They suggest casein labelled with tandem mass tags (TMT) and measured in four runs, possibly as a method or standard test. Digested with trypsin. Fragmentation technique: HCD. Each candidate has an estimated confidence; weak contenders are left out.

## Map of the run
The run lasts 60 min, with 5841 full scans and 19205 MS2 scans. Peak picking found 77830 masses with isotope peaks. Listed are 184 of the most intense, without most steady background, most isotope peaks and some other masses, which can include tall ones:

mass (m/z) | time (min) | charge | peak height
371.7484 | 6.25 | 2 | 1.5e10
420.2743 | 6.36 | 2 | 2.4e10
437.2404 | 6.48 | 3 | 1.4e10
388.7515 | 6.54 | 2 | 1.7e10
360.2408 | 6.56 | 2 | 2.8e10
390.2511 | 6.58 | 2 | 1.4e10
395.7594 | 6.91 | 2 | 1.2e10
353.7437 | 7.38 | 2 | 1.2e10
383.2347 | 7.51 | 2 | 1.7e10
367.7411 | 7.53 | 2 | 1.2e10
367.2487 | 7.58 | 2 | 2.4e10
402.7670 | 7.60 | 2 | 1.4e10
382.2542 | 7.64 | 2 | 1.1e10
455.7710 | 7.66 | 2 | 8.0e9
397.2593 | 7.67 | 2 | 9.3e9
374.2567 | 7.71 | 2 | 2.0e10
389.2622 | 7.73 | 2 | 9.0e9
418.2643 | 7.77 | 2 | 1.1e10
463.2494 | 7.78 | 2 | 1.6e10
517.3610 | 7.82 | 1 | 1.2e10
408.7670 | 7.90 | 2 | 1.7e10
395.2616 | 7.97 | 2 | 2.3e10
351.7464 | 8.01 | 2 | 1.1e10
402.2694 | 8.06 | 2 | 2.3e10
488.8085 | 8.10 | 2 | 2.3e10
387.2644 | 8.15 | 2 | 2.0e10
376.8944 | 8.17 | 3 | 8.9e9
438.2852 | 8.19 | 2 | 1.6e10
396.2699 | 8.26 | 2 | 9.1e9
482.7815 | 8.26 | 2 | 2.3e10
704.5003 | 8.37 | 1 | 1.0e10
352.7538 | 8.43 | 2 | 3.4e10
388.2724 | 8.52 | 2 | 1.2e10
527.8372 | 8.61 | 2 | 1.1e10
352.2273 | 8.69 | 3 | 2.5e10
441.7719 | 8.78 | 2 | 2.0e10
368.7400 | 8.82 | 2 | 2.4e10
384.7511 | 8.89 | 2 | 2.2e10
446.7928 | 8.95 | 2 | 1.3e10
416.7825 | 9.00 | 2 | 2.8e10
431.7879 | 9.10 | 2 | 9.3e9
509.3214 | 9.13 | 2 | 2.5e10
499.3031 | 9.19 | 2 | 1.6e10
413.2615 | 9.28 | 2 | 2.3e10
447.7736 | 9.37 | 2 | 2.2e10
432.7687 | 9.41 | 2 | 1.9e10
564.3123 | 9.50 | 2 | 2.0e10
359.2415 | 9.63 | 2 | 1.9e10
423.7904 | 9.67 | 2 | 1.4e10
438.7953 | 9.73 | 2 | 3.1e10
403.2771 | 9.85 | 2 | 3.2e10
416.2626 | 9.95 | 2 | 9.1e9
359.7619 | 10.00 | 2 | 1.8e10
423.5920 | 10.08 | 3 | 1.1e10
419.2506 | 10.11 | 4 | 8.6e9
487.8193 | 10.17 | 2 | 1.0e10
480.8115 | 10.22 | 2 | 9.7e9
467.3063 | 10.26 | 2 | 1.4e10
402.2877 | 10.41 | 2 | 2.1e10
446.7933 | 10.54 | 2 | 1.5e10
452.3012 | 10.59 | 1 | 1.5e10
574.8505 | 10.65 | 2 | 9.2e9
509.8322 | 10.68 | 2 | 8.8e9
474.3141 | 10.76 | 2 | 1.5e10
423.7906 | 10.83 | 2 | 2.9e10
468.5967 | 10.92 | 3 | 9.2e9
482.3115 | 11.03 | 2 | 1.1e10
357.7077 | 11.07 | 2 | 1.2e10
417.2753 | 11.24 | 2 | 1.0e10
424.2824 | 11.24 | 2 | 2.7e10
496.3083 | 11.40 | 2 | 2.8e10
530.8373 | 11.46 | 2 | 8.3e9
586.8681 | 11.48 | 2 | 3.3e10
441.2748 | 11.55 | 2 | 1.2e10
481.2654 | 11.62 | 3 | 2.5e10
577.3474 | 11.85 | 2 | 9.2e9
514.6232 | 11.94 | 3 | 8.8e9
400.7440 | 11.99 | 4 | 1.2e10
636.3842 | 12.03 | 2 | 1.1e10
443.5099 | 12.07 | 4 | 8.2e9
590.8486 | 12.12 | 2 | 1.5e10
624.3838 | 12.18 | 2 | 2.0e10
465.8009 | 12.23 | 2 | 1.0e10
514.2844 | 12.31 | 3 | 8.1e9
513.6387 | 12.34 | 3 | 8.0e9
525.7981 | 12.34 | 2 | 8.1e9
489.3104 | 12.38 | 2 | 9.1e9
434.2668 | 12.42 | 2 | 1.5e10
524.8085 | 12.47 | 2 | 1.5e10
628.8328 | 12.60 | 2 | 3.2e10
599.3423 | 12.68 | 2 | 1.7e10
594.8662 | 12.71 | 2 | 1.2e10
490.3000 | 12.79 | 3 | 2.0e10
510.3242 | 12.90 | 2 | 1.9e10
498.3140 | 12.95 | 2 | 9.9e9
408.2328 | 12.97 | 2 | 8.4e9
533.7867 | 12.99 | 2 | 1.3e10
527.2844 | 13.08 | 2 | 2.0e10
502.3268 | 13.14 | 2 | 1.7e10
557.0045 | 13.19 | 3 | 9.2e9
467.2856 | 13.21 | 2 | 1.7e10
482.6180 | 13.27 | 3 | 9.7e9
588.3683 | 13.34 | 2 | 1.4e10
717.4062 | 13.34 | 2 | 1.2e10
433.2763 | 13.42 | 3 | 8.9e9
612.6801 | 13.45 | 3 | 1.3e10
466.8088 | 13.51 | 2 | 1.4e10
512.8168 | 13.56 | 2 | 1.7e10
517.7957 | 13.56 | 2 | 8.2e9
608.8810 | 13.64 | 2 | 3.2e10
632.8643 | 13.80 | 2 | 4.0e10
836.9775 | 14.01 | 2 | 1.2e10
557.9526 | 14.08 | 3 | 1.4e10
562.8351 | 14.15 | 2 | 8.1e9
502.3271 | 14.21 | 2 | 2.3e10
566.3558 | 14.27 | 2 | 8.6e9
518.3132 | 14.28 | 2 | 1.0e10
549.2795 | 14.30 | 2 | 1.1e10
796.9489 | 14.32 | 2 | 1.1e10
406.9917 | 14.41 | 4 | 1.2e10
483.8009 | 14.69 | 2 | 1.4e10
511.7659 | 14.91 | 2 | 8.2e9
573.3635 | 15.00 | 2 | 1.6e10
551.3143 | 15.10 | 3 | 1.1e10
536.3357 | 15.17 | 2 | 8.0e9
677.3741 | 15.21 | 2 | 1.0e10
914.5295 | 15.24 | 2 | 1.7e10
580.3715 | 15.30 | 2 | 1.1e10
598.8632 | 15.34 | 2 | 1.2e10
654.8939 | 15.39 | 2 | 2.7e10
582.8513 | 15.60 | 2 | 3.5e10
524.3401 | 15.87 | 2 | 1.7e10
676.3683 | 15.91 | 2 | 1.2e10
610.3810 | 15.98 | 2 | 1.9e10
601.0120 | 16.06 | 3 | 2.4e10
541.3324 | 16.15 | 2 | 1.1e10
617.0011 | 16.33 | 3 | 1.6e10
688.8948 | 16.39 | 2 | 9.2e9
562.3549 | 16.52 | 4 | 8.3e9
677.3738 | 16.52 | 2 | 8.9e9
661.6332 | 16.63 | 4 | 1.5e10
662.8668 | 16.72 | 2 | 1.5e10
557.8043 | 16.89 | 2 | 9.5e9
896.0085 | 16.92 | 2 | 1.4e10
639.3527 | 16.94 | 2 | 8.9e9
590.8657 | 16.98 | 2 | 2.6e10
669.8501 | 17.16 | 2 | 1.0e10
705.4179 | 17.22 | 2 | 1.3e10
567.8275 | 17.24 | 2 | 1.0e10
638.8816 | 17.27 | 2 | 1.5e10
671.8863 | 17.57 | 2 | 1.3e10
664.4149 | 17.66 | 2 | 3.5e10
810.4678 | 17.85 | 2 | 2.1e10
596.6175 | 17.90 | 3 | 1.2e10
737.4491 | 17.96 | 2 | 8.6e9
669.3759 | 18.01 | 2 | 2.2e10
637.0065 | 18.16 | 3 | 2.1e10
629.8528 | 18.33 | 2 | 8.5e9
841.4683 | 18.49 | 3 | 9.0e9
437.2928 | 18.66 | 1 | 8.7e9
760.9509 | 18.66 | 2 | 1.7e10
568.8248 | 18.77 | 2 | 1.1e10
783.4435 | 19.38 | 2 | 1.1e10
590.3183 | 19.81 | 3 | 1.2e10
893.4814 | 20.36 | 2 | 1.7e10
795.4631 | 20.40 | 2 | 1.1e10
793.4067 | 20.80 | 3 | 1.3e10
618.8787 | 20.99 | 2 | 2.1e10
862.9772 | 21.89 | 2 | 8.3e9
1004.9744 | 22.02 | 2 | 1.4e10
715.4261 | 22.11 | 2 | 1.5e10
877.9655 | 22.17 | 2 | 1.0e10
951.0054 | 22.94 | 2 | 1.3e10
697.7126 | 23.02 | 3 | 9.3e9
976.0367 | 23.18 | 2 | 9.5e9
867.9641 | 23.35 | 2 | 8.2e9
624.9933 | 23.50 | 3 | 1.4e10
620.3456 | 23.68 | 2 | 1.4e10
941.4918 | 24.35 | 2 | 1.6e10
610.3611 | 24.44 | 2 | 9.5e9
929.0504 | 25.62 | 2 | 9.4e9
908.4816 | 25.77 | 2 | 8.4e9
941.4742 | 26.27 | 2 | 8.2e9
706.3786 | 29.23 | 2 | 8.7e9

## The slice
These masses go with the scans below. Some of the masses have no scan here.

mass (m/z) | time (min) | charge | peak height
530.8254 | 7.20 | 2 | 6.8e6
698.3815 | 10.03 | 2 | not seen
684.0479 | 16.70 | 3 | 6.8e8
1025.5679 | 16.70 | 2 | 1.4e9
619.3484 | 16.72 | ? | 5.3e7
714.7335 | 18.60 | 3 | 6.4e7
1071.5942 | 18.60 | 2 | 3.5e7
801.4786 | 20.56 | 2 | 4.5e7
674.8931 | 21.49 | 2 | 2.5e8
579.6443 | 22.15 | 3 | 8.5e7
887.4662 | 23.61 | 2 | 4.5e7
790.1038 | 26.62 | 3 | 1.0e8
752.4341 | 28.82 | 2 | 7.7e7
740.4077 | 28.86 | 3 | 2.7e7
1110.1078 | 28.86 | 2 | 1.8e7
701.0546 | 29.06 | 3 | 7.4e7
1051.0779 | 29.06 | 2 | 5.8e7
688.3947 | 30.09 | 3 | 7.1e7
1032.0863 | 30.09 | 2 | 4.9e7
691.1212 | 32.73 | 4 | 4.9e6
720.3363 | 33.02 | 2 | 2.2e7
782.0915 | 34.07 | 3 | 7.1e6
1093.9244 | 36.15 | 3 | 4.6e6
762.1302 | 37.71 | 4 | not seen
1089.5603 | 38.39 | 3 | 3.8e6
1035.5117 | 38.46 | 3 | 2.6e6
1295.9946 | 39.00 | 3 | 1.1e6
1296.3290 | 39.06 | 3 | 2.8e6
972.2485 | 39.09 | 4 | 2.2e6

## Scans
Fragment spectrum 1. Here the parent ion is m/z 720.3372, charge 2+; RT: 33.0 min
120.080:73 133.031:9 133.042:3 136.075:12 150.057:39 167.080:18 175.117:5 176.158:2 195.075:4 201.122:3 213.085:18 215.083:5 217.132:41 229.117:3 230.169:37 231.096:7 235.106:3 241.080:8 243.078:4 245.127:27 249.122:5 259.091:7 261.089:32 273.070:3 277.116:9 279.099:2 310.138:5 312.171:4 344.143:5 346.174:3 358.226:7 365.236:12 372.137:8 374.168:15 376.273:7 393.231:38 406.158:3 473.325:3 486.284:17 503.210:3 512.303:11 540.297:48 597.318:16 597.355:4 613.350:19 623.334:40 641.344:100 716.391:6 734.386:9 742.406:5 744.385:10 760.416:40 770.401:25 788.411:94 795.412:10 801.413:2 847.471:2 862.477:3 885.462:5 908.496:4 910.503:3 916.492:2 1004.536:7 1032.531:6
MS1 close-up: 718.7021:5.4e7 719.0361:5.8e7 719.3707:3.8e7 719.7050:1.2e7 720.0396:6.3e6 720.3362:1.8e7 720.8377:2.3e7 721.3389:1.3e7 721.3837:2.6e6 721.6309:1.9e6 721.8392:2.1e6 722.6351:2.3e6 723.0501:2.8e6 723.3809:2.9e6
Peptide call: (tmt)-YFTFPFEEM - secure
Fragment assignments:
- b3, 641.344
- b4, 788.411
- imm(F), 120.080
- b2, 540.297
- internal-FP-CO, 217.132
- a4, 760.416
- b3-H2O, 623.334
- y1, 150.057
- b1, 393.231
- cleaved tag, 230.169
- y2-H2O, 261.089
- internal-FP, 245.127
- b4-H2O, 770.401
- a3, 613.350
- internal-PFE, 374.168
- imm(Y), 136.075
- a1, 365.236
- a2, 512.303
- internal-FE, 277.116
- internal-EE-H2O, 241.080
- internal-EE, 259.091
- a6, 1004.536
- internal-EE-CO, 231.096
- b6, 1032.531
- internal-FT, 249.122
- b5, 885.462
- internal-PFEE, 503.210
- internal-FEE, 406.158
- internal-TFP, 346.174
- y2, 279.099

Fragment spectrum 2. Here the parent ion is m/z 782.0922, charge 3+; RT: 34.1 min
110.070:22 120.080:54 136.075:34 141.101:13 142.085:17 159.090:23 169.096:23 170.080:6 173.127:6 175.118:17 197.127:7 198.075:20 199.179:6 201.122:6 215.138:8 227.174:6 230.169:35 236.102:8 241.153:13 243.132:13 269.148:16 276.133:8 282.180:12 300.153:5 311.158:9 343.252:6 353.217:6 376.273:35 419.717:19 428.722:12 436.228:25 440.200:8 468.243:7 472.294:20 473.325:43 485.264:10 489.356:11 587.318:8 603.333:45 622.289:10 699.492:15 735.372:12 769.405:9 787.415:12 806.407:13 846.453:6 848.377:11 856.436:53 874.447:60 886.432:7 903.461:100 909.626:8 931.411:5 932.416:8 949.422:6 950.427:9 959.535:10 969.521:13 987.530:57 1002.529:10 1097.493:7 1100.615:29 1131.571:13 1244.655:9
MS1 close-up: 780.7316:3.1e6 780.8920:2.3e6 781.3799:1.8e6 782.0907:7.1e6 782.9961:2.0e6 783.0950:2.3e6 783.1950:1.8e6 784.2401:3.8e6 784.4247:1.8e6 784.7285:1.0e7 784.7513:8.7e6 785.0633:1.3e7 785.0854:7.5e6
Peptide call: (tmt)-LEMPSSLLLEVPALADFNR - secure
Fragment assignments:
- y8, 903.461
- b6, 874.447
- b7, 987.530
- imm(F), 120.080
- b6-H2O, 856.436
- b3, 603.333
- cleaved tag, 230.169
- b8, 1100.615
- y3, 436.228
- internal-PA, 169.096
- b2, 472.294
- y1, 175.118
- internal-LE, 243.132
- internal-PA-CO, 141.101
- y7, 806.407
- y10, 1131.571
- b7-H2O, 969.521
- y6, 735.372
- b5, 787.415
- internal-PAL, 282.180
- y9, 1002.529
- a7, 959.535
- y5, 622.289
- y11, 1244.655
- b5-H2O, 769.405
- y4^2+, 276.133
- internal-LE-CO, 215.138
- y8-NH3, 886.432
- internal-VP, 197.127
- internal-PALAD, 468.243
- a6, 846.453
- internal-LL, 227.174
- internal-PALA, 353.217
- internal-SL, 201.122
- internal-LL-CO, 199.179
- internal-SL-CO, 173.127
- b1, 343.252
- internal-LAD, 300.153

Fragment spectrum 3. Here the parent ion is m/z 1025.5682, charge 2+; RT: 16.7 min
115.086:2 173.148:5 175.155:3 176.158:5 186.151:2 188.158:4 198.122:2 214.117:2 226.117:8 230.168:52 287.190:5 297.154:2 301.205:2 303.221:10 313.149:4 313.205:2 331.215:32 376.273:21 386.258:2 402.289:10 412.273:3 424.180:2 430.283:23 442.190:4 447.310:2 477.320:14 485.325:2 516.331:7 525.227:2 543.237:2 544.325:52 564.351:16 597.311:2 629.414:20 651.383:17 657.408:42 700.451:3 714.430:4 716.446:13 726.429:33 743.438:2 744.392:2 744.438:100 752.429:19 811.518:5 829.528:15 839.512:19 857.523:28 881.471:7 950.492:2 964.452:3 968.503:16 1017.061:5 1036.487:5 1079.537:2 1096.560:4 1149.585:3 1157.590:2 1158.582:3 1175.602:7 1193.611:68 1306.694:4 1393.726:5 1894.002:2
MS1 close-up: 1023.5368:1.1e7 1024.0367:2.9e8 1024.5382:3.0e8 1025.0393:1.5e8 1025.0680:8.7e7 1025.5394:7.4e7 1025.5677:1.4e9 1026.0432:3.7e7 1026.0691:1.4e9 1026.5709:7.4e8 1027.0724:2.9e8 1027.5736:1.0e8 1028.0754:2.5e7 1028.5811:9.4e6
Peptide call: (tmt)-TVNLSIPQSETSSTK(tmt) - secure
Fragment assignments:
- b5, 744.438
- y9, 1193.611
- cleaved tag, 230.168
- b3, 544.325
- b4, 657.408
- b5-H2O, 726.429
- b1, 331.215
- b6, 857.523
- b2, 430.283
- y1, 376.273
- a4, 629.414
- y5, 752.429
- b6-H2O, 839.512
- y4, 651.383
- y3, 564.351
- y7, 968.503
- a6, 829.528
- y2, 477.320
- a5, 716.446
- a1, 303.221
- a2, 402.289
- internal-PQ, 226.117
- a3, 516.331
- y9-H2O, 1175.602
- y6, 881.471
- y11, 1393.726
- precursor-NH3^2+, 1017.061
- y10, 1306.694
- y8, 1096.560
- internal-PQSE, 442.190
- internal-PQS, 313.149
- b2-H2O, 412.273
- y8-NH3, 1079.537
- y9^2+, 597.311
- internal-VN, 214.117
- y7-H2O, 950.492
- internal-PQSET, 543.237
- internal-PQ-CO, 198.122

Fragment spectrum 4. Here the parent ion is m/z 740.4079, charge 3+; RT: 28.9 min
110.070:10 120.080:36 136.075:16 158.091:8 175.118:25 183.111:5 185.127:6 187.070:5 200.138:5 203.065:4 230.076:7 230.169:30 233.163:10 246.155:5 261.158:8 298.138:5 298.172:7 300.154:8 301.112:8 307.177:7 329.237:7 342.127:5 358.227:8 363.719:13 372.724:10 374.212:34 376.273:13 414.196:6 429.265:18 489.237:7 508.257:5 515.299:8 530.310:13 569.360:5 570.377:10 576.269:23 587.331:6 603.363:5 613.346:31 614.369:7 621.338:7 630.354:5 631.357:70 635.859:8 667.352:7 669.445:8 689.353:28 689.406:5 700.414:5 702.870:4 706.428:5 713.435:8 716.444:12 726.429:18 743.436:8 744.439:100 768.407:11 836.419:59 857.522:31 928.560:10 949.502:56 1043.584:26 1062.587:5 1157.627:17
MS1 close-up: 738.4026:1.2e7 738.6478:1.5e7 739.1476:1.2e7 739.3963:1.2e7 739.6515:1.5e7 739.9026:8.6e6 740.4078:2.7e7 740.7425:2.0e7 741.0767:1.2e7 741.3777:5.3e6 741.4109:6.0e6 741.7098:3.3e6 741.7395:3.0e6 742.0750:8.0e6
Peptide call: (tmt)-QATTIIADNIIFLSDQAR - secure
Fragment assignments:
- b5, 744.439
- b4, 631.357
- y7, 836.419
- y8, 949.502
- imm(F), 120.080
- y3, 374.212
- b6, 857.522
- b4-H2O, 613.346
- cleaved tag, 230.169
- y6, 689.353
- b8, 1043.584
- y1, 175.118
- y5, 576.269
- b5-H2O, 726.429
- b2, 429.265
- b9, 1157.627
- b3, 530.310
- a5, 716.444
- b7, 928.560
- internal-IF-CO, 233.163
- internal-IF, 261.158
- b1, 358.227
- internal-ADN, 301.112
- y1-NH3, 158.091
- internal-IAD, 300.154
- internal-DN, 230.076
- y17^3+, 621.338
- y4, 489.237
- internal-IA, 185.127
- internal-IADN, 414.196
- internal-AD, 187.070
- y2, 246.155
- a4, 603.363
- y9, 1062.587
- internal-SD, 203.065

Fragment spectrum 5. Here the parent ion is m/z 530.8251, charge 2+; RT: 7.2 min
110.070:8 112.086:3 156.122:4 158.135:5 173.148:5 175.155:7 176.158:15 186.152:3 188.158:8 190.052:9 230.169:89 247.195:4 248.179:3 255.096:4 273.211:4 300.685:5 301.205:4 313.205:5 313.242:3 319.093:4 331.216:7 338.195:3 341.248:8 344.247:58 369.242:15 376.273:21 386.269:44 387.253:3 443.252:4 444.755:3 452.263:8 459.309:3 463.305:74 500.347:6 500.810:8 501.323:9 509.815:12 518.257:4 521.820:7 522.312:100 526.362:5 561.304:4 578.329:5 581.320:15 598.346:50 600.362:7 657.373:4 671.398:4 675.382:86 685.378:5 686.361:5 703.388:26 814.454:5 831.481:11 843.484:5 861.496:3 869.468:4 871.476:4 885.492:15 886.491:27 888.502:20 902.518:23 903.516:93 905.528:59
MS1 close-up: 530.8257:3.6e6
Peptide call: unknown

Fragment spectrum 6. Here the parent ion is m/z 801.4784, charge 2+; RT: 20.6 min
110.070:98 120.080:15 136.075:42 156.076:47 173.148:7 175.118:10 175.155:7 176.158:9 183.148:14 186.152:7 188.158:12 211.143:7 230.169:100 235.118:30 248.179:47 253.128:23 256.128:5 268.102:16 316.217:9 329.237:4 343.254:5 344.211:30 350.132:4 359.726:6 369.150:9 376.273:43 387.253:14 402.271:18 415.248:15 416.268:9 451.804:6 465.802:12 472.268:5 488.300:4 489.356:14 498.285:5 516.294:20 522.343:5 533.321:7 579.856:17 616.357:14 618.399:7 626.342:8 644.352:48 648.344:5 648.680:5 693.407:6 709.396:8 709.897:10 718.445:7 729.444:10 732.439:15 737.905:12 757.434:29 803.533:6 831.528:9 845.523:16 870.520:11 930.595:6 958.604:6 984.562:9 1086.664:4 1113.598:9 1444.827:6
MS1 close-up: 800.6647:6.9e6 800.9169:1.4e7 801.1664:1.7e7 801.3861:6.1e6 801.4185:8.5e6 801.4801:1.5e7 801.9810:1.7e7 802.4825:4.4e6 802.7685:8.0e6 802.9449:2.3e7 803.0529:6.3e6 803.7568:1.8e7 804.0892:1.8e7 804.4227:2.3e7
Peptide call: (tmt)-NATQILNEIK(tmt) - secure
Fragment assignments:
- cleaved tag, 230.169
- b4, 644.352
- y1, 376.273
- b1, 344.211
- b5, 757.434
- b3, 516.294
- y5, 845.523
- y4, 732.439
- b2, 415.248
- a4, 616.357
- y2, 489.356
- a2, 387.253
- b6, 870.520
- a5, 729.444
- b8, 1113.598
- a1, 316.217
- b7, 984.562
- b4-H2O, 626.342
- y3, 618.399
- y6, 958.604
- b3-H2O, 498.285
- a3, 488.300
- y7, 1086.664

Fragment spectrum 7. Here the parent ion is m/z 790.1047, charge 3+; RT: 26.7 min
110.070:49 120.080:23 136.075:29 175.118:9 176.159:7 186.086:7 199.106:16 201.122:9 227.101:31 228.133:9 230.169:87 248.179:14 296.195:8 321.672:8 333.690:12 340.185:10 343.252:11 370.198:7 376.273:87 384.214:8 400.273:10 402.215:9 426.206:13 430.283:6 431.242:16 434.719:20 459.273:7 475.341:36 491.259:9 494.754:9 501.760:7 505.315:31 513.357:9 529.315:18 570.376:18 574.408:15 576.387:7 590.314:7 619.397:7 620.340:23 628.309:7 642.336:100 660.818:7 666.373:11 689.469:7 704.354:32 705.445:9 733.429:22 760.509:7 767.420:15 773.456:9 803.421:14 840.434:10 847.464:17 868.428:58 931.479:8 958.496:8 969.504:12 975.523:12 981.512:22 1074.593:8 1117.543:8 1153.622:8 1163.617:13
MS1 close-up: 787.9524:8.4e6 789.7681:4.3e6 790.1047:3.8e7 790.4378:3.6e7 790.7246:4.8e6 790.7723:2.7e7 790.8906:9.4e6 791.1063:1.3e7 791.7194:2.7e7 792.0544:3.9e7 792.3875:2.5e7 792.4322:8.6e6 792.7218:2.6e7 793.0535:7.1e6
Peptide call: (tmt)-NSPNPELLSLVQNLDEK(tmt) - secure
Fragment assignments:
- b4, 642.336
- y1, 376.273
- cleaved tag, 230.169
- b6, 868.428
- y2, 505.315
- y3, 620.340
- b7, 981.512
- y4, 733.429
- y5, 847.464
- b2, 431.242
- b9-H2O, 1163.617
- y6, 975.523
- a6, 840.434
- internal-PEL, 340.185
- y7, 1074.593
- y6-NH3, 958.496

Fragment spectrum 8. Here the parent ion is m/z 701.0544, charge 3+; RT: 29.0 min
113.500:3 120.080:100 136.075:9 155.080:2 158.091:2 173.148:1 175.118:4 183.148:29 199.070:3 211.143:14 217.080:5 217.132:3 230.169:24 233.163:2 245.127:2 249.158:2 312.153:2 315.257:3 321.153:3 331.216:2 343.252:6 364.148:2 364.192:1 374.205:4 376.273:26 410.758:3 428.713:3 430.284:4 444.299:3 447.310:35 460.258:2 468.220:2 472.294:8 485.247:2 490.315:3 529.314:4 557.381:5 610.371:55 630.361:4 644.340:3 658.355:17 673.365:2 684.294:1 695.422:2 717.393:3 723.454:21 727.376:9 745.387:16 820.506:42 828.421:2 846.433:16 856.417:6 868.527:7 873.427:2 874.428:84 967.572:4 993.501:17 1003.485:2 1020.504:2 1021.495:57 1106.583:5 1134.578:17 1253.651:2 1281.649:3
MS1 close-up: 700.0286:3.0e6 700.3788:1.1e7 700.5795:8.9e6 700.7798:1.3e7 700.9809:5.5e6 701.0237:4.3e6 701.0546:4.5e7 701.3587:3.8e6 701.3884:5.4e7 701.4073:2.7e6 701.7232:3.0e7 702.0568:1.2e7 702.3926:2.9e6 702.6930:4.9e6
Peptide call: (tmt)-LEGESEFLFPLYAK(tmt) - secure
Fragment assignments:
- imm(F), 120.080
- b6, 874.428
- b7, 1021.495
- y3, 610.371
- y5, 820.506
- y2, 447.310
- internal-PL-CO, 183.148
- y1, 376.273
- cleaved tag, 230.169
- y4, 723.454
- b4, 658.355
- a7, 993.501
- b8, 1134.578
- a6, 846.433
- b5, 745.387
- internal-PL, 211.143
- imm(Y), 136.075
- b5-H2O, 727.376
- b2, 472.294
- b6-H2O, 856.417
- b1, 343.252
- a8, 1106.583
- internal-ES, 217.080
- y2-NH3, 430.284
- b3, 529.314
- y6, 967.572
- internal-PLY, 374.205
- a4, 630.361
- a5, 717.393
- y5^2+, 410.758
- b9, 1281.649
- internal-ES-H2O, 199.070
- a2, 444.299
- internal-FP-CO, 217.132
- a1, 315.257
- internal-FP, 245.127
- b7-H2O, 1003.485
- internal-SEF, 364.148
- a9, 1253.651

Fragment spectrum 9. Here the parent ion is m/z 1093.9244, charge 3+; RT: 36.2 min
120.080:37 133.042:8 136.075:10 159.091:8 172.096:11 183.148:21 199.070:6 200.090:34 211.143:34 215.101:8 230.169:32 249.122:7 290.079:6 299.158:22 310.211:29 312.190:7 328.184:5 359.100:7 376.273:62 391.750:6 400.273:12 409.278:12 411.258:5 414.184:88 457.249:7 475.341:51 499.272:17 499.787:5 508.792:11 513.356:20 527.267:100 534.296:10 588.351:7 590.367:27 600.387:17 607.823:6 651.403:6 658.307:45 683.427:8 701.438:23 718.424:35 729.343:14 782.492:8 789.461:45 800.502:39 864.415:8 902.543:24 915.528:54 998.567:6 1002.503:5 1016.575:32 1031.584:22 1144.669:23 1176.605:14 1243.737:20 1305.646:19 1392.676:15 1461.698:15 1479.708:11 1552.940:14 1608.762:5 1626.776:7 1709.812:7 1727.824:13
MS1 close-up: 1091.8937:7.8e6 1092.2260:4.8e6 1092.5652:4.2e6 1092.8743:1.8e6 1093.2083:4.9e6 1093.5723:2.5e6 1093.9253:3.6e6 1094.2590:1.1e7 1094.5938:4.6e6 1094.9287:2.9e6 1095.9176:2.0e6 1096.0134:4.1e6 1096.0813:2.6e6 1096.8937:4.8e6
Peptide call: (tmt)-GILSTVDTC(cam)ESSFTPLVVIELAQDVK(tmt) - secure
Fragment assignments:
- y1, 376.273
- b7, 915.528
- y2, 475.341
- y5, 789.461
- b6, 800.502
- imm(F), 120.080
- y4, 718.424
- internal-PL, 211.143
- b8, 1016.575
- cleaved tag, 230.169
- internal-PLV, 310.211
- y3, 590.367
- y6, 902.543
- b5, 701.438
- y8, 1144.669
- y7, 1031.584
- internal-PL-CO, 183.148
- b3, 513.356
- y9, 1243.737
- b10, 1305.646
- b4, 600.387
- b12-H2O, 1461.698
- b11, 1392.676
- b9, 1176.605
- y12, 1552.940
- b14, 1727.824
- internal-PLVV, 409.278
- b2, 400.273
- b12, 1479.708
- imm(C(cam)), 133.042
- internal-VD, 215.101
- b5-H2O, 683.427
- b6-H2O, 782.492
- b13, 1626.776
- internal-TPL, 312.190
- internal-FT, 249.122
- b14-H2O, 1709.812
- internal-C(cam)E, 290.079
- b8-H2O, 998.567
- internal-PLVVIE, 651.403
- b13-H2O, 1608.762
- internal-TPLV, 411.258

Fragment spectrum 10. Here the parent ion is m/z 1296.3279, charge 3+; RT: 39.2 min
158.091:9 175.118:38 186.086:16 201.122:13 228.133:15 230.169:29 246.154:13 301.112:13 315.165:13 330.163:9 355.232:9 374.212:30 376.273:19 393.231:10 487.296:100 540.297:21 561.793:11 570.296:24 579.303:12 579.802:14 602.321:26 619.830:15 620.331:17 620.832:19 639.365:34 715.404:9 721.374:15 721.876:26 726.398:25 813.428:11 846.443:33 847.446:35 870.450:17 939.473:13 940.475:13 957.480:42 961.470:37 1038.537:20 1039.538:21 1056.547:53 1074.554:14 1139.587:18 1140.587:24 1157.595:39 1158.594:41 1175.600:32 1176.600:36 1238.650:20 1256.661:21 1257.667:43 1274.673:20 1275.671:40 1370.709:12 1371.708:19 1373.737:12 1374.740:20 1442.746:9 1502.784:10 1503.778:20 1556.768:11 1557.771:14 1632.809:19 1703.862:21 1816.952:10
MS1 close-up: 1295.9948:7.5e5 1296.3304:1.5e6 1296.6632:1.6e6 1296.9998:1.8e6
Peptide call: (tmt)-YFVSSGSVTVNADSSVQLLAEEVVTLDMLDLGAAR picked at isotope +1 - favoured
Fragment assignments:
- y5, 487.296
- b8, 1056.547
- b10 iso1, 1257.667
- b7, 957.480
- b9 iso1, 1158.594
- y12 iso1, 1275.671
- b9, 1157.595
- y1, 175.118
- y9, 961.470
- y11 iso1, 1176.600
- y8 iso1, 847.446
- b3, 639.365
- y8, 846.443
- y11, 1175.600
- y4, 374.212
- cleaved tag, 230.169
- y6, 602.321
- b4, 726.398
- b9-H2O iso1, 1140.587
- b2, 540.297
- b10, 1256.661
- b8-H2O iso1, 1039.538
- y14 iso1, 1503.778
- y12, 1274.673
- b10-H2O, 1238.650
- b8-H2O, 1038.537
- y13 iso1, 1374.740
- b11 iso1, 1371.708
- b9-H2O, 1139.587
- b6, 870.450
- internal-NA, 186.086
- internal-VQ, 228.133
- y10, 1074.554
- b13 iso1, 1557.771
- y11-H2O^2+ iso1, 579.802
- b7-H2O iso1, 940.475
- internal-NAD, 301.112
- internal-TVN, 315.165
- y2, 246.154
- b7-H2O, 939.473
- internal-VT, 201.122
- b11, 1370.709
- y13, 1373.737
- y11-H2O^2+, 579.303
- b13, 1556.768
- b5, 813.428
- y14, 1502.784
- b1, 393.231
- y1-NH3, 158.091
- internal-QLL, 355.232
- internal-TLD, 330.163
- y7, 715.404

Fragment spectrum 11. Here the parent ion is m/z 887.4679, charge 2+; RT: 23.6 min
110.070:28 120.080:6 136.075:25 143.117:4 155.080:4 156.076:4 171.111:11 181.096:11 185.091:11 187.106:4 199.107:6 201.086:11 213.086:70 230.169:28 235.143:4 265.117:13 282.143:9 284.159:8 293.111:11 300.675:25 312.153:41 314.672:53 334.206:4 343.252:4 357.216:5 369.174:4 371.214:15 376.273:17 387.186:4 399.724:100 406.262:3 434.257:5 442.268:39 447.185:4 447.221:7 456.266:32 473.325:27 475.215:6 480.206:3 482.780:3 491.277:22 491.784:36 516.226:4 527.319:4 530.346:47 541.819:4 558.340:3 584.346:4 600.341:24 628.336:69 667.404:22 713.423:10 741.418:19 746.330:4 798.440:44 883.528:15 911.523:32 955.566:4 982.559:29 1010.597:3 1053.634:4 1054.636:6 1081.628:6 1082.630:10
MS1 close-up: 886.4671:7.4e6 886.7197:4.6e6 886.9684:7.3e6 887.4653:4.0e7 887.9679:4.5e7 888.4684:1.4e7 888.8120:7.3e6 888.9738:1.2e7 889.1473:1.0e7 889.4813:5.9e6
Peptide call: (tmt)-GFGHIGIAVPDVYEA - secure
Fragment assignments:
- b4, 628.336
- b6, 798.440
- internal-VPD, 312.153
- b8^2+, 491.784
- b7, 911.523
- b7^2+, 456.266
- b8, 982.559
- imm(H), 110.070
- cleaved tag, 230.169
- imm(Y), 136.075
- a4, 600.341
- b3, 491.277
- b5, 741.418
- a7, 883.528
- y2-H2O, 201.086
- a5, 713.423
- imm(F), 120.080
- internal-PDVY, 475.215
- b9, 1081.628
- b2, 434.257
- a9, 1053.634
- a2, 406.262
- b8-H2O^2+, 482.780

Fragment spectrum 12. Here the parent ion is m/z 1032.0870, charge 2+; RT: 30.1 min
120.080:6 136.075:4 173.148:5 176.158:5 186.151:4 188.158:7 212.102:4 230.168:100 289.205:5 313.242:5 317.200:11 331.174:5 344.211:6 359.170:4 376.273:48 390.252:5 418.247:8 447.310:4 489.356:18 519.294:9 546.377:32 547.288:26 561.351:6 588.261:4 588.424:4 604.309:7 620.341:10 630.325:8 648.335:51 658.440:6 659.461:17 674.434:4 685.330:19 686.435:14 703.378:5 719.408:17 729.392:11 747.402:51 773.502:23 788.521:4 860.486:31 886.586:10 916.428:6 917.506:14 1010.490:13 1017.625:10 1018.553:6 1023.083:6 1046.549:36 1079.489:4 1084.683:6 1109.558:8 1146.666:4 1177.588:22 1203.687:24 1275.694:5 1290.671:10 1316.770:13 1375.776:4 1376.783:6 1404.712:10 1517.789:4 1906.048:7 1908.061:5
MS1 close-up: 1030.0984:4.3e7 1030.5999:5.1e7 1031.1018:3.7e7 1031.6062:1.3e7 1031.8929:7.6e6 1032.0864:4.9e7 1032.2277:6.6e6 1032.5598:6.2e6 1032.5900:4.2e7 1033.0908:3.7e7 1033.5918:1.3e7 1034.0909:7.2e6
Peptide call: (tmt)-STETVIGEMINLGLK(tmt) - secure
Fragment assignments:
- cleaved tag, 230.168
- b5, 747.402
- b4, 648.335
- y1, 376.273
- b8, 1046.549
- y3, 546.377
- b6, 860.486
- b3, 547.288
- y9, 1203.687
- y5, 773.502
- b9, 1177.588
- y2, 489.356
- y4, 659.461
- a5, 719.408
- b7, 917.506
- y10, 1316.770
- b1, 317.200
- b5-H2O, 729.392
- y6, 886.586
- y7, 1017.625
- b10, 1290.671
- b11, 1404.712
- a4, 620.341
- a3, 519.294
- b2, 418.247
- b4-H2O, 630.325
- precursor-H2O^2+, 1023.083
- a8, 1018.553
- a1, 289.205
- a2, 390.252
- y8, 1146.666
- internal-MIN, 359.170
- b12, 1517.789

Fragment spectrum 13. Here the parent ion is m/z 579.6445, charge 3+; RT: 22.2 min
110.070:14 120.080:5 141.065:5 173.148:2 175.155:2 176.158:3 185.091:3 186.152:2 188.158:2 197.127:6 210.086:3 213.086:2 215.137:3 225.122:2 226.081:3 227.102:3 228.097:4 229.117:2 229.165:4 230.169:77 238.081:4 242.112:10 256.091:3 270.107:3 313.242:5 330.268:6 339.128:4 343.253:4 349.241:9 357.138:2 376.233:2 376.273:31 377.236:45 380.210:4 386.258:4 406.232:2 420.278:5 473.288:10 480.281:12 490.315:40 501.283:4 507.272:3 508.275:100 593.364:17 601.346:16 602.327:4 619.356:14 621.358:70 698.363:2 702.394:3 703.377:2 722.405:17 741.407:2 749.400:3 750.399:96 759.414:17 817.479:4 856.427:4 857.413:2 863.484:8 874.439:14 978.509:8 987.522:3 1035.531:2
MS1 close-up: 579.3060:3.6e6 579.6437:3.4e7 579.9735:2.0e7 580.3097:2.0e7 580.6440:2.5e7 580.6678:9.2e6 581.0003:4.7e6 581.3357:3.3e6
Peptide call: no reliable match

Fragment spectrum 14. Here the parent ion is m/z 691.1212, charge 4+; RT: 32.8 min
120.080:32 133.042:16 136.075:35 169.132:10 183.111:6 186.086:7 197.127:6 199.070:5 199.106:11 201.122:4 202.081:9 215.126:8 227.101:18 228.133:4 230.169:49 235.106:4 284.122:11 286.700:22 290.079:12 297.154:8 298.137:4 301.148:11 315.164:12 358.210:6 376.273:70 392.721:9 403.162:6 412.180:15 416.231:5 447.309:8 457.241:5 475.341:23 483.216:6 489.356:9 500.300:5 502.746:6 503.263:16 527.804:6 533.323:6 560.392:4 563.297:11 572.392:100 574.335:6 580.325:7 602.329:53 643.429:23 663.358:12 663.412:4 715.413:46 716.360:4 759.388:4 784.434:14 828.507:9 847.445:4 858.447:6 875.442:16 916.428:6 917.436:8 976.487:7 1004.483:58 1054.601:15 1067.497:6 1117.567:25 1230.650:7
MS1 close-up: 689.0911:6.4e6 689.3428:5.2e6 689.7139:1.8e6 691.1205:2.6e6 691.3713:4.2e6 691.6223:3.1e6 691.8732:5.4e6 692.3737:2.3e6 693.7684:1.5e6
Peptide call: (tmt)-DGTVLC(cam)ELINSLYPEGQAPVK(tmt) - secure
Fragment assignments:
- y3, 572.392
- y1, 376.273
- b7, 1004.483
- b4, 602.329
- cleaved tag, 230.169
- b5, 715.413
- imm(Y), 136.075
- b8, 1117.567
- y2, 475.341
- y4, 643.429
- y3^2+, 286.700
- internal-PE, 227.101
- b3, 503.263
- imm(C(cam)), 133.042
- b6, 875.442
- internal-PEGQ, 412.180
- y8, 1054.601
- internal-INS, 315.164
- internal-C(cam)E, 290.079
- internal-PEG, 284.122
- internal-PE-CO, 199.106
- internal-PV-CO, 169.132
- y6, 828.507
- internal-NS, 202.081
- internal-QAP, 297.154
- b9, 1230.650
- internal-GQ, 186.086
- a7, 976.487
- internal-LC(cam)E, 403.162
- internal-PEGQA, 483.216
- internal-TV-H2O, 183.111
- y8^2+, 527.804
- a4, 574.335
- internal-PV, 197.127
- a6, 847.445
- internal-IN, 228.133
- internal-TV, 201.122

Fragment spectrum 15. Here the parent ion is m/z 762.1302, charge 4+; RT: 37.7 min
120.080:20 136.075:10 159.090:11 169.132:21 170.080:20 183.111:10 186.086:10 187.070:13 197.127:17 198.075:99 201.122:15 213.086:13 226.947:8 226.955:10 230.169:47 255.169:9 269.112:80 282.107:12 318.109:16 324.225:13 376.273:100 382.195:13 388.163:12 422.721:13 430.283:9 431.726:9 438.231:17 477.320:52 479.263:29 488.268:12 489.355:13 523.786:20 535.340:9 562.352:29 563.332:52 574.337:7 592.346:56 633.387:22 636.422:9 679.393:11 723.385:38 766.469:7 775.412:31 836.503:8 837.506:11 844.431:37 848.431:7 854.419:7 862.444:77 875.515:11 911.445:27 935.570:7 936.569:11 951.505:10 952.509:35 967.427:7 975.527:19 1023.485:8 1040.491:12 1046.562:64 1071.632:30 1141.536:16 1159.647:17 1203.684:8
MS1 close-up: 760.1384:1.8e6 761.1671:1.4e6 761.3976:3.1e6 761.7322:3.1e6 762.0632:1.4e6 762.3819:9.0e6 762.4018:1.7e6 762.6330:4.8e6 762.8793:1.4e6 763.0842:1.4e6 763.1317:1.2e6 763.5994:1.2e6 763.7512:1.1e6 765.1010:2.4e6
Peptide call: (tmt)-YGLPDSLAILSEMGEVTEGMMDTK(tmt) - secure
Fragment assignments:
- y1, 376.273
- b6, 862.444
- b8, 1046.562
- y3, 592.346
- b3, 563.332
- y2, 477.320
- cleaved tag, 230.169
- y4, 723.385
- b6-H2O, 844.431
- b5, 775.412
- y6, 911.445
- b7, 975.527
- b9, 1159.647
- internal-EMG, 318.109
- y8, 1141.536
- internal-SL, 201.122
- internal-GE, 187.070
- internal-PD, 213.086
- y7, 1040.491
- imm(Y), 136.075
- internal-SL-H2O, 183.111
- a3, 535.340
- y5, 854.419
- y3-H2O, 574.337

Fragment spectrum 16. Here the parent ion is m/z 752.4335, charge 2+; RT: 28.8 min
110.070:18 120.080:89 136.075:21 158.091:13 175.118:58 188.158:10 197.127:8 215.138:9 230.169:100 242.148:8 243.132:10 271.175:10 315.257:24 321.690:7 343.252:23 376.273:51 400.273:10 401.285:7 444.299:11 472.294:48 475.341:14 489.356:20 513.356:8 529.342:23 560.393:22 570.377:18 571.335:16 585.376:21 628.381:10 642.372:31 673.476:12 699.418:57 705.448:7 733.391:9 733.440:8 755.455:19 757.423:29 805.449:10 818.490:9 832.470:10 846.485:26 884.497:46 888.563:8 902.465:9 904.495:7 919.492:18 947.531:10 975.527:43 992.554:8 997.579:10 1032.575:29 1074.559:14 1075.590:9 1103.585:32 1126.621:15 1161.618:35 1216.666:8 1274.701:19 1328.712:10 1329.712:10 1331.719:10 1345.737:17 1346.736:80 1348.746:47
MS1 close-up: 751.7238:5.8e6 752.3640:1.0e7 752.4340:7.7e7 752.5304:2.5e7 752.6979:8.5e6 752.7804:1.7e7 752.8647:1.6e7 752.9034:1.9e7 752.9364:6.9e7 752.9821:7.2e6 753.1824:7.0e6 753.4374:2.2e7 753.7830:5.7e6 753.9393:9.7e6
Peptide call: (tmt)-LEINFEQLLR - secure
Fragment assignments:
- cleaved tag, 230.169
- imm(F), 120.080
- y1, 175.118
- b4, 699.418
- b2, 472.294
- b6, 975.527
- y9, 1161.618
- b7, 1103.585
- y8, 1032.575
- b5, 846.485
- a1, 315.257
- y4, 529.342
- b1, 343.252
- b3, 585.376
- y7, 919.492
- y1-NH3, 158.091
- a2, 444.299
- a6, 947.531
- y2-NH3, 271.175
- internal-EI, 243.132
- y6, 805.449
- a5, 818.490
- a7, 1075.590
- internal-EI-CO, 215.138
- y7-NH3, 902.465
- internal-QL, 242.148
- b8, 1216.666
- y3, 401.285
Apparently also in the isolation window: (tmt)-NVQALEIELQSQLALK(tmt), charge 3, m/z 752.45; its peaks: y1 376.273, y2 489.356, y3 560.393, b3 571.335, b4 642.372, y4 673.476, b5 755.455, b6 884.497, y6 888.563, b7 997.579, b8 1126.621

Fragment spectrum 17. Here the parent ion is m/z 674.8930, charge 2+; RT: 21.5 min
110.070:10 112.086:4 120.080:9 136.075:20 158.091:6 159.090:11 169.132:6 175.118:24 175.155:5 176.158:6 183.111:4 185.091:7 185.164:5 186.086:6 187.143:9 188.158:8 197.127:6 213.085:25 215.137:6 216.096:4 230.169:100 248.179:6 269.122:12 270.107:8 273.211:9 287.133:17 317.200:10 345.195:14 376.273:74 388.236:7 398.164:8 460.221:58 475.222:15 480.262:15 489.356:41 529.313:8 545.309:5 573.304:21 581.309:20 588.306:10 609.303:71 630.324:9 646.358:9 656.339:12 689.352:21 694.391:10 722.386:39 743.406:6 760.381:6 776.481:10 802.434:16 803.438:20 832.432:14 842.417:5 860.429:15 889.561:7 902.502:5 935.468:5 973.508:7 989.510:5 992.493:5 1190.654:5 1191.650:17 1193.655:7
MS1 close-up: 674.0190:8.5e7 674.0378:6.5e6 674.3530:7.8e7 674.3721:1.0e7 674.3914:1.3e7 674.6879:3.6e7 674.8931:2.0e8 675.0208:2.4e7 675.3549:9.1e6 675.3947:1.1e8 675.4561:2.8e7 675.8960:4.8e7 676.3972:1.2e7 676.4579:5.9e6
Peptide call: (tmt)-DDLTWLK(tmt) - secure
Fragment assignments:
- cleaved tag, 230.169
- y1, 376.273
- b2, 460.221
- y2, 489.356
- b3, 573.304
- b5, 860.429
- b1, 345.195
- a5, 832.432
- b4-H2O, 656.339
- imm(W), 159.090
- y4, 776.481
- a1, 317.200
- b6, 973.508
- y5, 889.561
- b5-H2O, 842.417
- a3, 545.309

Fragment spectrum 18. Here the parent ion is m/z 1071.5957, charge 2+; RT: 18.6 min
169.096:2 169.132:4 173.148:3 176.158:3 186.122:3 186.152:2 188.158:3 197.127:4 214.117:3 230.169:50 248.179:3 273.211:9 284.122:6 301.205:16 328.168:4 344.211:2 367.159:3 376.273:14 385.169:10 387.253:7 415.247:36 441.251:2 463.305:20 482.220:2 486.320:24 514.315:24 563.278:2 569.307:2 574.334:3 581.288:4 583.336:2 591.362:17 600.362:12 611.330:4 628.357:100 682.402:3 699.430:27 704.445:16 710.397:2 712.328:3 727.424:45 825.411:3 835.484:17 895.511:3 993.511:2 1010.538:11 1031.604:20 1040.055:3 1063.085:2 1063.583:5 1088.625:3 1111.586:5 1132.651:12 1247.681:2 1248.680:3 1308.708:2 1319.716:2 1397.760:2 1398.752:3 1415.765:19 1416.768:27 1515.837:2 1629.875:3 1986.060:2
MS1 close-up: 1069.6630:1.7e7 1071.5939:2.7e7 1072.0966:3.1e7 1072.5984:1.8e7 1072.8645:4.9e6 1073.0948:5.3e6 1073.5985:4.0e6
Peptide call: (tmt)-ANVNVPADTPVMLQSK(tmt) - secure
Fragment assignments:
- b4, 628.357
- cleaved tag, 230.169
- b5, 727.424
- b2, 415.247
- a5, 699.430
- y11 iso1, 1416.768
- b3, 514.315
- a3, 486.320
- y7, 1031.604
- y2, 463.305
- y11, 1415.765
- y3, 591.362
- y5, 835.484
- y4, 704.445
- b1, 301.205
- y1, 376.273
- y8, 1132.651
- a4, 600.362
- b8, 1010.538
- internal-PADT, 385.169
- a1, 273.211
- a2, 387.253
- internal-PAD, 284.122
- b9, 1111.586
- precursor-NH3^2+ iso1, 1063.583
- internal-PVM, 328.168
- internal-VP, 197.127
- internal-PADTPV, 581.288
- internal-VP-CO, 169.132
- b4-NH3, 611.330
- y11-NH3, 1398.752
- internal-NV, 214.117
- y9 iso1, 1248.680
- y3-NH3, 574.334
- b7, 895.511
- internal-NV-CO, 186.122
- y9, 1247.681
- b8-NH3, 993.511
- b5-NH3, 710.397
- internal-PVMLQ, 569.307
- y11-H2O, 1397.760
- internal-PADTP, 482.220
- internal-PA, 169.096
- internal-PVML, 441.251
- precursor-NH3^2+, 1063.085

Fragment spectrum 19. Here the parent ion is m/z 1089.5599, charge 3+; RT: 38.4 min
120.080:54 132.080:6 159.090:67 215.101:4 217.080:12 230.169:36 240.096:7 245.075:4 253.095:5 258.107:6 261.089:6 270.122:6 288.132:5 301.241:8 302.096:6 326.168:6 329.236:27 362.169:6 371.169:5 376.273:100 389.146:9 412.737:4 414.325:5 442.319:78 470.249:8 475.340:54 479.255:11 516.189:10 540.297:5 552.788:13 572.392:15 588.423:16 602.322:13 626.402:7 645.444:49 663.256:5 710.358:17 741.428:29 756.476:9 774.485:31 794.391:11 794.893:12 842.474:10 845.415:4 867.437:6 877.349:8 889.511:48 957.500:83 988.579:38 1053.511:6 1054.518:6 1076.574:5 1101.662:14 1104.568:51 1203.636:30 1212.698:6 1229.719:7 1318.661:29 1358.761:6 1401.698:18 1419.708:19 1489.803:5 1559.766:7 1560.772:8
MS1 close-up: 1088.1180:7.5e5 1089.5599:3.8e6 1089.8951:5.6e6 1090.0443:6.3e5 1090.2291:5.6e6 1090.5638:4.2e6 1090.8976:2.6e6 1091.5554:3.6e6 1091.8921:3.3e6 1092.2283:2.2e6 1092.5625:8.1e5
Peptide call: (tmt)-YFPETWIWDMVPLDLSGDGELPVK(tmt) picked at isotope +1 - uncertain
Fragment assignments:
- y1, 376.273
- y16^2+, 957.500
- imm(W), 159.090
- imm(F), 120.080
- y2, 475.340
- cleaved tag, 230.169
- y3, 572.392
- internal-DGE, 302.096
- internal-PLD, 326.168
- b6 iso1, 1054.518
- b6, 1053.511
- b5, 867.437
- b2, 540.297

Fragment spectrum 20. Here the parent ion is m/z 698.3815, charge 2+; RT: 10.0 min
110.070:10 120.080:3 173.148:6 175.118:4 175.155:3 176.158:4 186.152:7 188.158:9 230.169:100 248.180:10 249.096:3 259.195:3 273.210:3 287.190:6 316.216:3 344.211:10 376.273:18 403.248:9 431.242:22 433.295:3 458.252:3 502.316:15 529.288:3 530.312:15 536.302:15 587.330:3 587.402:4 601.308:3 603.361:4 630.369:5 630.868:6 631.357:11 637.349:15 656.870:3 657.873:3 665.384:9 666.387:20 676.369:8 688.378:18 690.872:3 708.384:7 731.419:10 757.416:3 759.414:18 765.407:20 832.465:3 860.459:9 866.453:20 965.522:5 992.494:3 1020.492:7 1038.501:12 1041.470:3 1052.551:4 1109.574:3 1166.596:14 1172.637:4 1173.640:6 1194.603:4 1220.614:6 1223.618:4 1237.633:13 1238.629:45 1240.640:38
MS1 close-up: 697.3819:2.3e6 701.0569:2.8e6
Peptide call: (tmt)-GGSVTGATC(cam)K(tmt) - secure
Fragment assignments:
- cleaved tag, 230.169
- b3, 431.242
- y5, 765.407
- y6, 866.453
- b7, 759.414
- y1, 376.273
- b6, 688.378
- y3, 637.349
- b4, 530.312
- y2, 536.302
- a4, 502.316
- b5, 631.357
- b2, 344.211
- a7, 731.419
- a3, 403.248
- b8, 860.459
- b9, 1020.492
- y4, 708.384
- b1, 287.190
- y7, 965.522
- y8, 1052.551
- a5, 603.361
- a9, 992.494
- a2, 316.216
- a1, 259.195
- a8, 832.465
- y9, 1109.574

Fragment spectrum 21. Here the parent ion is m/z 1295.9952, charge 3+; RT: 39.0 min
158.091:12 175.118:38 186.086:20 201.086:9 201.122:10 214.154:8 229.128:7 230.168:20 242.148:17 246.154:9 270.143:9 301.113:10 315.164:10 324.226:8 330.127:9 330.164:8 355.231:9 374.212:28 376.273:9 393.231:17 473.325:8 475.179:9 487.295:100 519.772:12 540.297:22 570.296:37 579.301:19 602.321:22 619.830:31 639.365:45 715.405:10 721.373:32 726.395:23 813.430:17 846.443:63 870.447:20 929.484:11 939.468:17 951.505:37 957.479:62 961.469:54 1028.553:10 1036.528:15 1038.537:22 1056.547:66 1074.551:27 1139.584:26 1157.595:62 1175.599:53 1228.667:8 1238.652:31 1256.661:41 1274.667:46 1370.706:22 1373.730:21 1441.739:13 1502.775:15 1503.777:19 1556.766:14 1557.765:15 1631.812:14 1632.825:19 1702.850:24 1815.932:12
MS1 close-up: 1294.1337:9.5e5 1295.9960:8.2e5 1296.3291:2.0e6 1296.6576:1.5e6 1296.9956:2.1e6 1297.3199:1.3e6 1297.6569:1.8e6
Peptide call: (tmt)-YFVSSGSVTVNADSSVQLLAEEVVTLDMLDLGAAR - secure
Fragment assignments:
- y5, 487.295
- b8, 1056.547
- y8, 846.443
- b9, 1157.595
- b7, 957.479
- y9, 961.469
- y11, 1175.599
- y12, 1274.667
- b3, 639.365
- b10, 1256.661
- y1, 175.118
- b10-H2O, 1238.652
- y4, 374.212
- y10, 1074.551
- b9-H2O, 1139.584
- y16, 1702.850
- b4, 726.395
- y6, 602.321
- b2, 540.297
- b8-H2O, 1038.537
- b11, 1370.706
- y13, 1373.730
- b6, 870.447
- internal-NA, 186.086
- cleaved tag, 230.168
- y15 iso1, 1632.825
- y11-H2O^2+, 579.301
- y14 iso1, 1503.777
- b1, 393.231
- b5, 813.430
- internal-QL, 242.148
- b7-H2O, 939.468
- b13 iso1, 1557.765
- y14, 1502.775
- y15, 1631.812
- b13, 1556.766
- b12, 1441.739
- y1-NH3, 158.091
- y17, 1815.932
- a7, 929.484
- internal-NAD, 301.113
- a8, 1028.553
- y7, 715.405
- internal-VT, 201.122
- internal-TVN, 315.164
- internal-AEE, 330.127
- internal-DMLD, 475.179
- internal-QLL, 355.231
- internal-AE, 201.086
- y2, 246.154
- internal-QL-CO, 214.154
- a10, 1228.667
- internal-TLD, 330.164
- y2-NH3, 229.128

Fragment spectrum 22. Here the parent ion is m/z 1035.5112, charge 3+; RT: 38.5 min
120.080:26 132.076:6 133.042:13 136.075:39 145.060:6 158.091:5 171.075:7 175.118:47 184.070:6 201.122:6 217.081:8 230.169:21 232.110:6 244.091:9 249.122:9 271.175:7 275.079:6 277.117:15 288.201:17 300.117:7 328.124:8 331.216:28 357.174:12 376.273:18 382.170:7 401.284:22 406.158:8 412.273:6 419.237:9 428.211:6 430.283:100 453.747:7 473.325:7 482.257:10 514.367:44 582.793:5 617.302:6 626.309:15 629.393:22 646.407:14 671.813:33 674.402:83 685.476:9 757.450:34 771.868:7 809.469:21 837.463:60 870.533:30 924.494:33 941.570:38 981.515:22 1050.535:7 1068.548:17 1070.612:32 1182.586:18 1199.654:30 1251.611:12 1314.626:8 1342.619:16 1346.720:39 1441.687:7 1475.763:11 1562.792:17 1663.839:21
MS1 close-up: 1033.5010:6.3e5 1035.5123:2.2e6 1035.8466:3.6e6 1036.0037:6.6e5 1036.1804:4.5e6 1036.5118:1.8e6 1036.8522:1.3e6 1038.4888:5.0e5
Peptide call: (tmt)-TVPFYSGSNC(cam)VTSEFEEAIQDIILR - secure
Fragment assignments:
- b2, 430.283
- b4, 674.402
- b5, 837.463
- y1, 175.118
- y4, 514.367
- y11, 1346.720
- imm(Y), 136.075
- y8, 941.570
- y6, 757.450
- b6, 924.494
- y9, 1070.612
- y7, 870.533
- y10, 1199.654
- b1, 331.216
- imm(F), 120.080
- y3, 401.284
- b7, 981.515
- y5, 629.393
- y14, 1663.839
- a5, 809.469
- cleaved tag, 230.169
- b9, 1182.586
- b8, 1068.548
- y13, 1562.792
- y2, 288.201
- b10, 1342.619
- internal-EF, 277.117
- a4, 646.407
- imm(C(cam)), 133.042
- internal-IQD, 357.174
- y12, 1475.763
- internal-EF-CO, 249.122
- internal-QD, 244.091
- internal-EFE, 406.158
- a10, 1314.626
- internal-SE, 217.081
- b11, 1441.687
- b8-H2O, 1050.535
- y2-NH3, 271.175
- internal-SG, 145.060
- internal-AIQD, 428.211
- internal-NC(cam), 275.079
- internal-VT, 201.122
- b2-H2O, 412.273
- y1-NH3, 158.091

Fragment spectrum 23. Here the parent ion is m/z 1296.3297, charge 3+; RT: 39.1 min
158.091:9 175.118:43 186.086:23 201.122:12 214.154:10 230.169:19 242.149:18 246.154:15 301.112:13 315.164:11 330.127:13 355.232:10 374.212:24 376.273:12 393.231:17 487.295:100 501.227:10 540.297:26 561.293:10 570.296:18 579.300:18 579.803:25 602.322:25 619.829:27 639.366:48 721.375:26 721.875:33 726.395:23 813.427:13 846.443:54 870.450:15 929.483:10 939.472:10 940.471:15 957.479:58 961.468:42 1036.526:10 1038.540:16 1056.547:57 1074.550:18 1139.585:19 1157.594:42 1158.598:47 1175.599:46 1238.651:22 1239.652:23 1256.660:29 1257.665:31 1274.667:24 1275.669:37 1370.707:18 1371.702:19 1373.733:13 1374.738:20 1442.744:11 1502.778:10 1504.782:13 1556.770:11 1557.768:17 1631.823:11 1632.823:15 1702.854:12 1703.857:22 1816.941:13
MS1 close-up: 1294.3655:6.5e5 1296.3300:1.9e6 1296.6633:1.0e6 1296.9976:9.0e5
Peptide call: (tmt)-YFVSSGSVTVNADSSVQLLAEEVVTLDMLDLGAAR picked at isotope +1 - secure
Fragment assignments:
- y5, 487.295
- b7, 957.479
- b8, 1056.547
- y8, 846.443
- b3, 639.366
- b9 iso1, 1158.598
- y11, 1175.599
- y1, 175.118
- b9, 1157.594
- y9, 961.468
- y12 iso1, 1275.669
- b10 iso1, 1257.665
- b10, 1256.660
- b2, 540.297
- y6, 602.322
- y11-H2O^2+ iso1, 579.803
- y12, 1274.667
- y4, 374.212
- internal-NA, 186.086
- b4, 726.395
- b10-H2O iso1, 1239.652
- y16 iso1, 1703.857
- b10-H2O, 1238.651
- y13 iso1, 1374.738
- b9-H2O, 1139.585
- b11 iso1, 1371.702
- cleaved tag, 230.169
- y11-H2O^2+, 579.300
- b11, 1370.707
- internal-QL, 242.149
- y10, 1074.550
- b1, 393.231
- b13 iso1, 1557.768
- b8-H2O, 1038.540
- b6, 870.450
- y2, 246.154
- b7-H2O iso1, 940.471
- y15 iso1, 1632.823
- y13, 1373.733
- b5, 813.427
- internal-NAD, 301.112
- internal-AEE, 330.127
- y16, 1702.854
- internal-VT, 201.122
- internal-TVN, 315.164
- y15, 1631.823
- b13, 1556.770
- a7, 929.483
- b7-H2O, 939.472
- internal-QL-CO, 214.154
- y14, 1502.778
- internal-QLL, 355.232
- y1-NH3, 158.091

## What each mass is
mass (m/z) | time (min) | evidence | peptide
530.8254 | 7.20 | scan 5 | unknown
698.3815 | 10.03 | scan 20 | (tmt)-GGSVTGATC(cam)K(tmt)
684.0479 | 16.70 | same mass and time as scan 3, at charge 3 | (tmt)-TVNLSIPQSETSSTK(tmt)
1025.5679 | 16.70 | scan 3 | (tmt)-TVNLSIPQSETSSTK(tmt)
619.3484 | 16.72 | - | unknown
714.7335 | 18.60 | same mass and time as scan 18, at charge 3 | (tmt)-ANVNVPADTPVMLQSK(tmt)
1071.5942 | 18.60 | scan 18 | (tmt)-ANVNVPADTPVMLQSK(tmt)
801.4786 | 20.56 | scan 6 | (tmt)-NATQILNEIK(tmt)
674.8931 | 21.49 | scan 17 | (tmt)-DDLTWLK(tmt)
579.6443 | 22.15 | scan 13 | unknown
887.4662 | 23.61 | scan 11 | (tmt)-GFGHIGIAVPDVYEA
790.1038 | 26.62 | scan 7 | (tmt)-NSPNPELLSLVQNLDEK(tmt)
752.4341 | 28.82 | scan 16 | (tmt)-LEINFEQLLR
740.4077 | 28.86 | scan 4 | (tmt)-QATTIIADNIIFLSDQAR
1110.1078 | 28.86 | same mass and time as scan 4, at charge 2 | (tmt)-QATTIIADNIIFLSDQAR
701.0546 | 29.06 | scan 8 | (tmt)-LEGESEFLFPLYAK(tmt)
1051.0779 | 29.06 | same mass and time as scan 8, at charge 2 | (tmt)-LEGESEFLFPLYAK(tmt)
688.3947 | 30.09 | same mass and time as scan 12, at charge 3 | (tmt)-STETVIGEMINLGLK(tmt)
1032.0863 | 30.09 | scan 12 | (tmt)-STETVIGEMINLGLK(tmt)
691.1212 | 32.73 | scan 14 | (tmt)-DGTVLC(cam)ELINSLYPEGQAPVK(tmt)
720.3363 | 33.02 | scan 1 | (tmt)-YFTFPFEEM
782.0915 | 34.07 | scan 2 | (tmt)-LEMPSSLLLEVPALADFNR
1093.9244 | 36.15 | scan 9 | (tmt)-GILSTVDTC(cam)ESSFTPLVVIELAQDVK(tmt)
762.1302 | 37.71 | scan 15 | (tmt)-YGLPDSLAILSEMGEVTEGMMDTK(tmt)
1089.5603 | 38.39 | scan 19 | (tmt)-YFPETWIWDMVPLDLSGDGELPVK(tmt) picked at isotope +1 (uncertain)
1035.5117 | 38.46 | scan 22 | (tmt)-TVPFYSGSNC(cam)VTSEFEEAIQDIILR
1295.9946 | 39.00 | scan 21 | (tmt)-YFVSSGSVTVNADSSVQLLAEEVVTLDMLDLGAAR
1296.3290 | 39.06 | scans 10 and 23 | (tmt)-YFVSSGSVTVNADSSVQLLAEEVVTLDMLDLGAAR picked at isotope +1
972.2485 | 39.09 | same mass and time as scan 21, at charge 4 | (tmt)-YFVSSGSVTVNADSSVQLLAEEVVTLDMLDLGAAR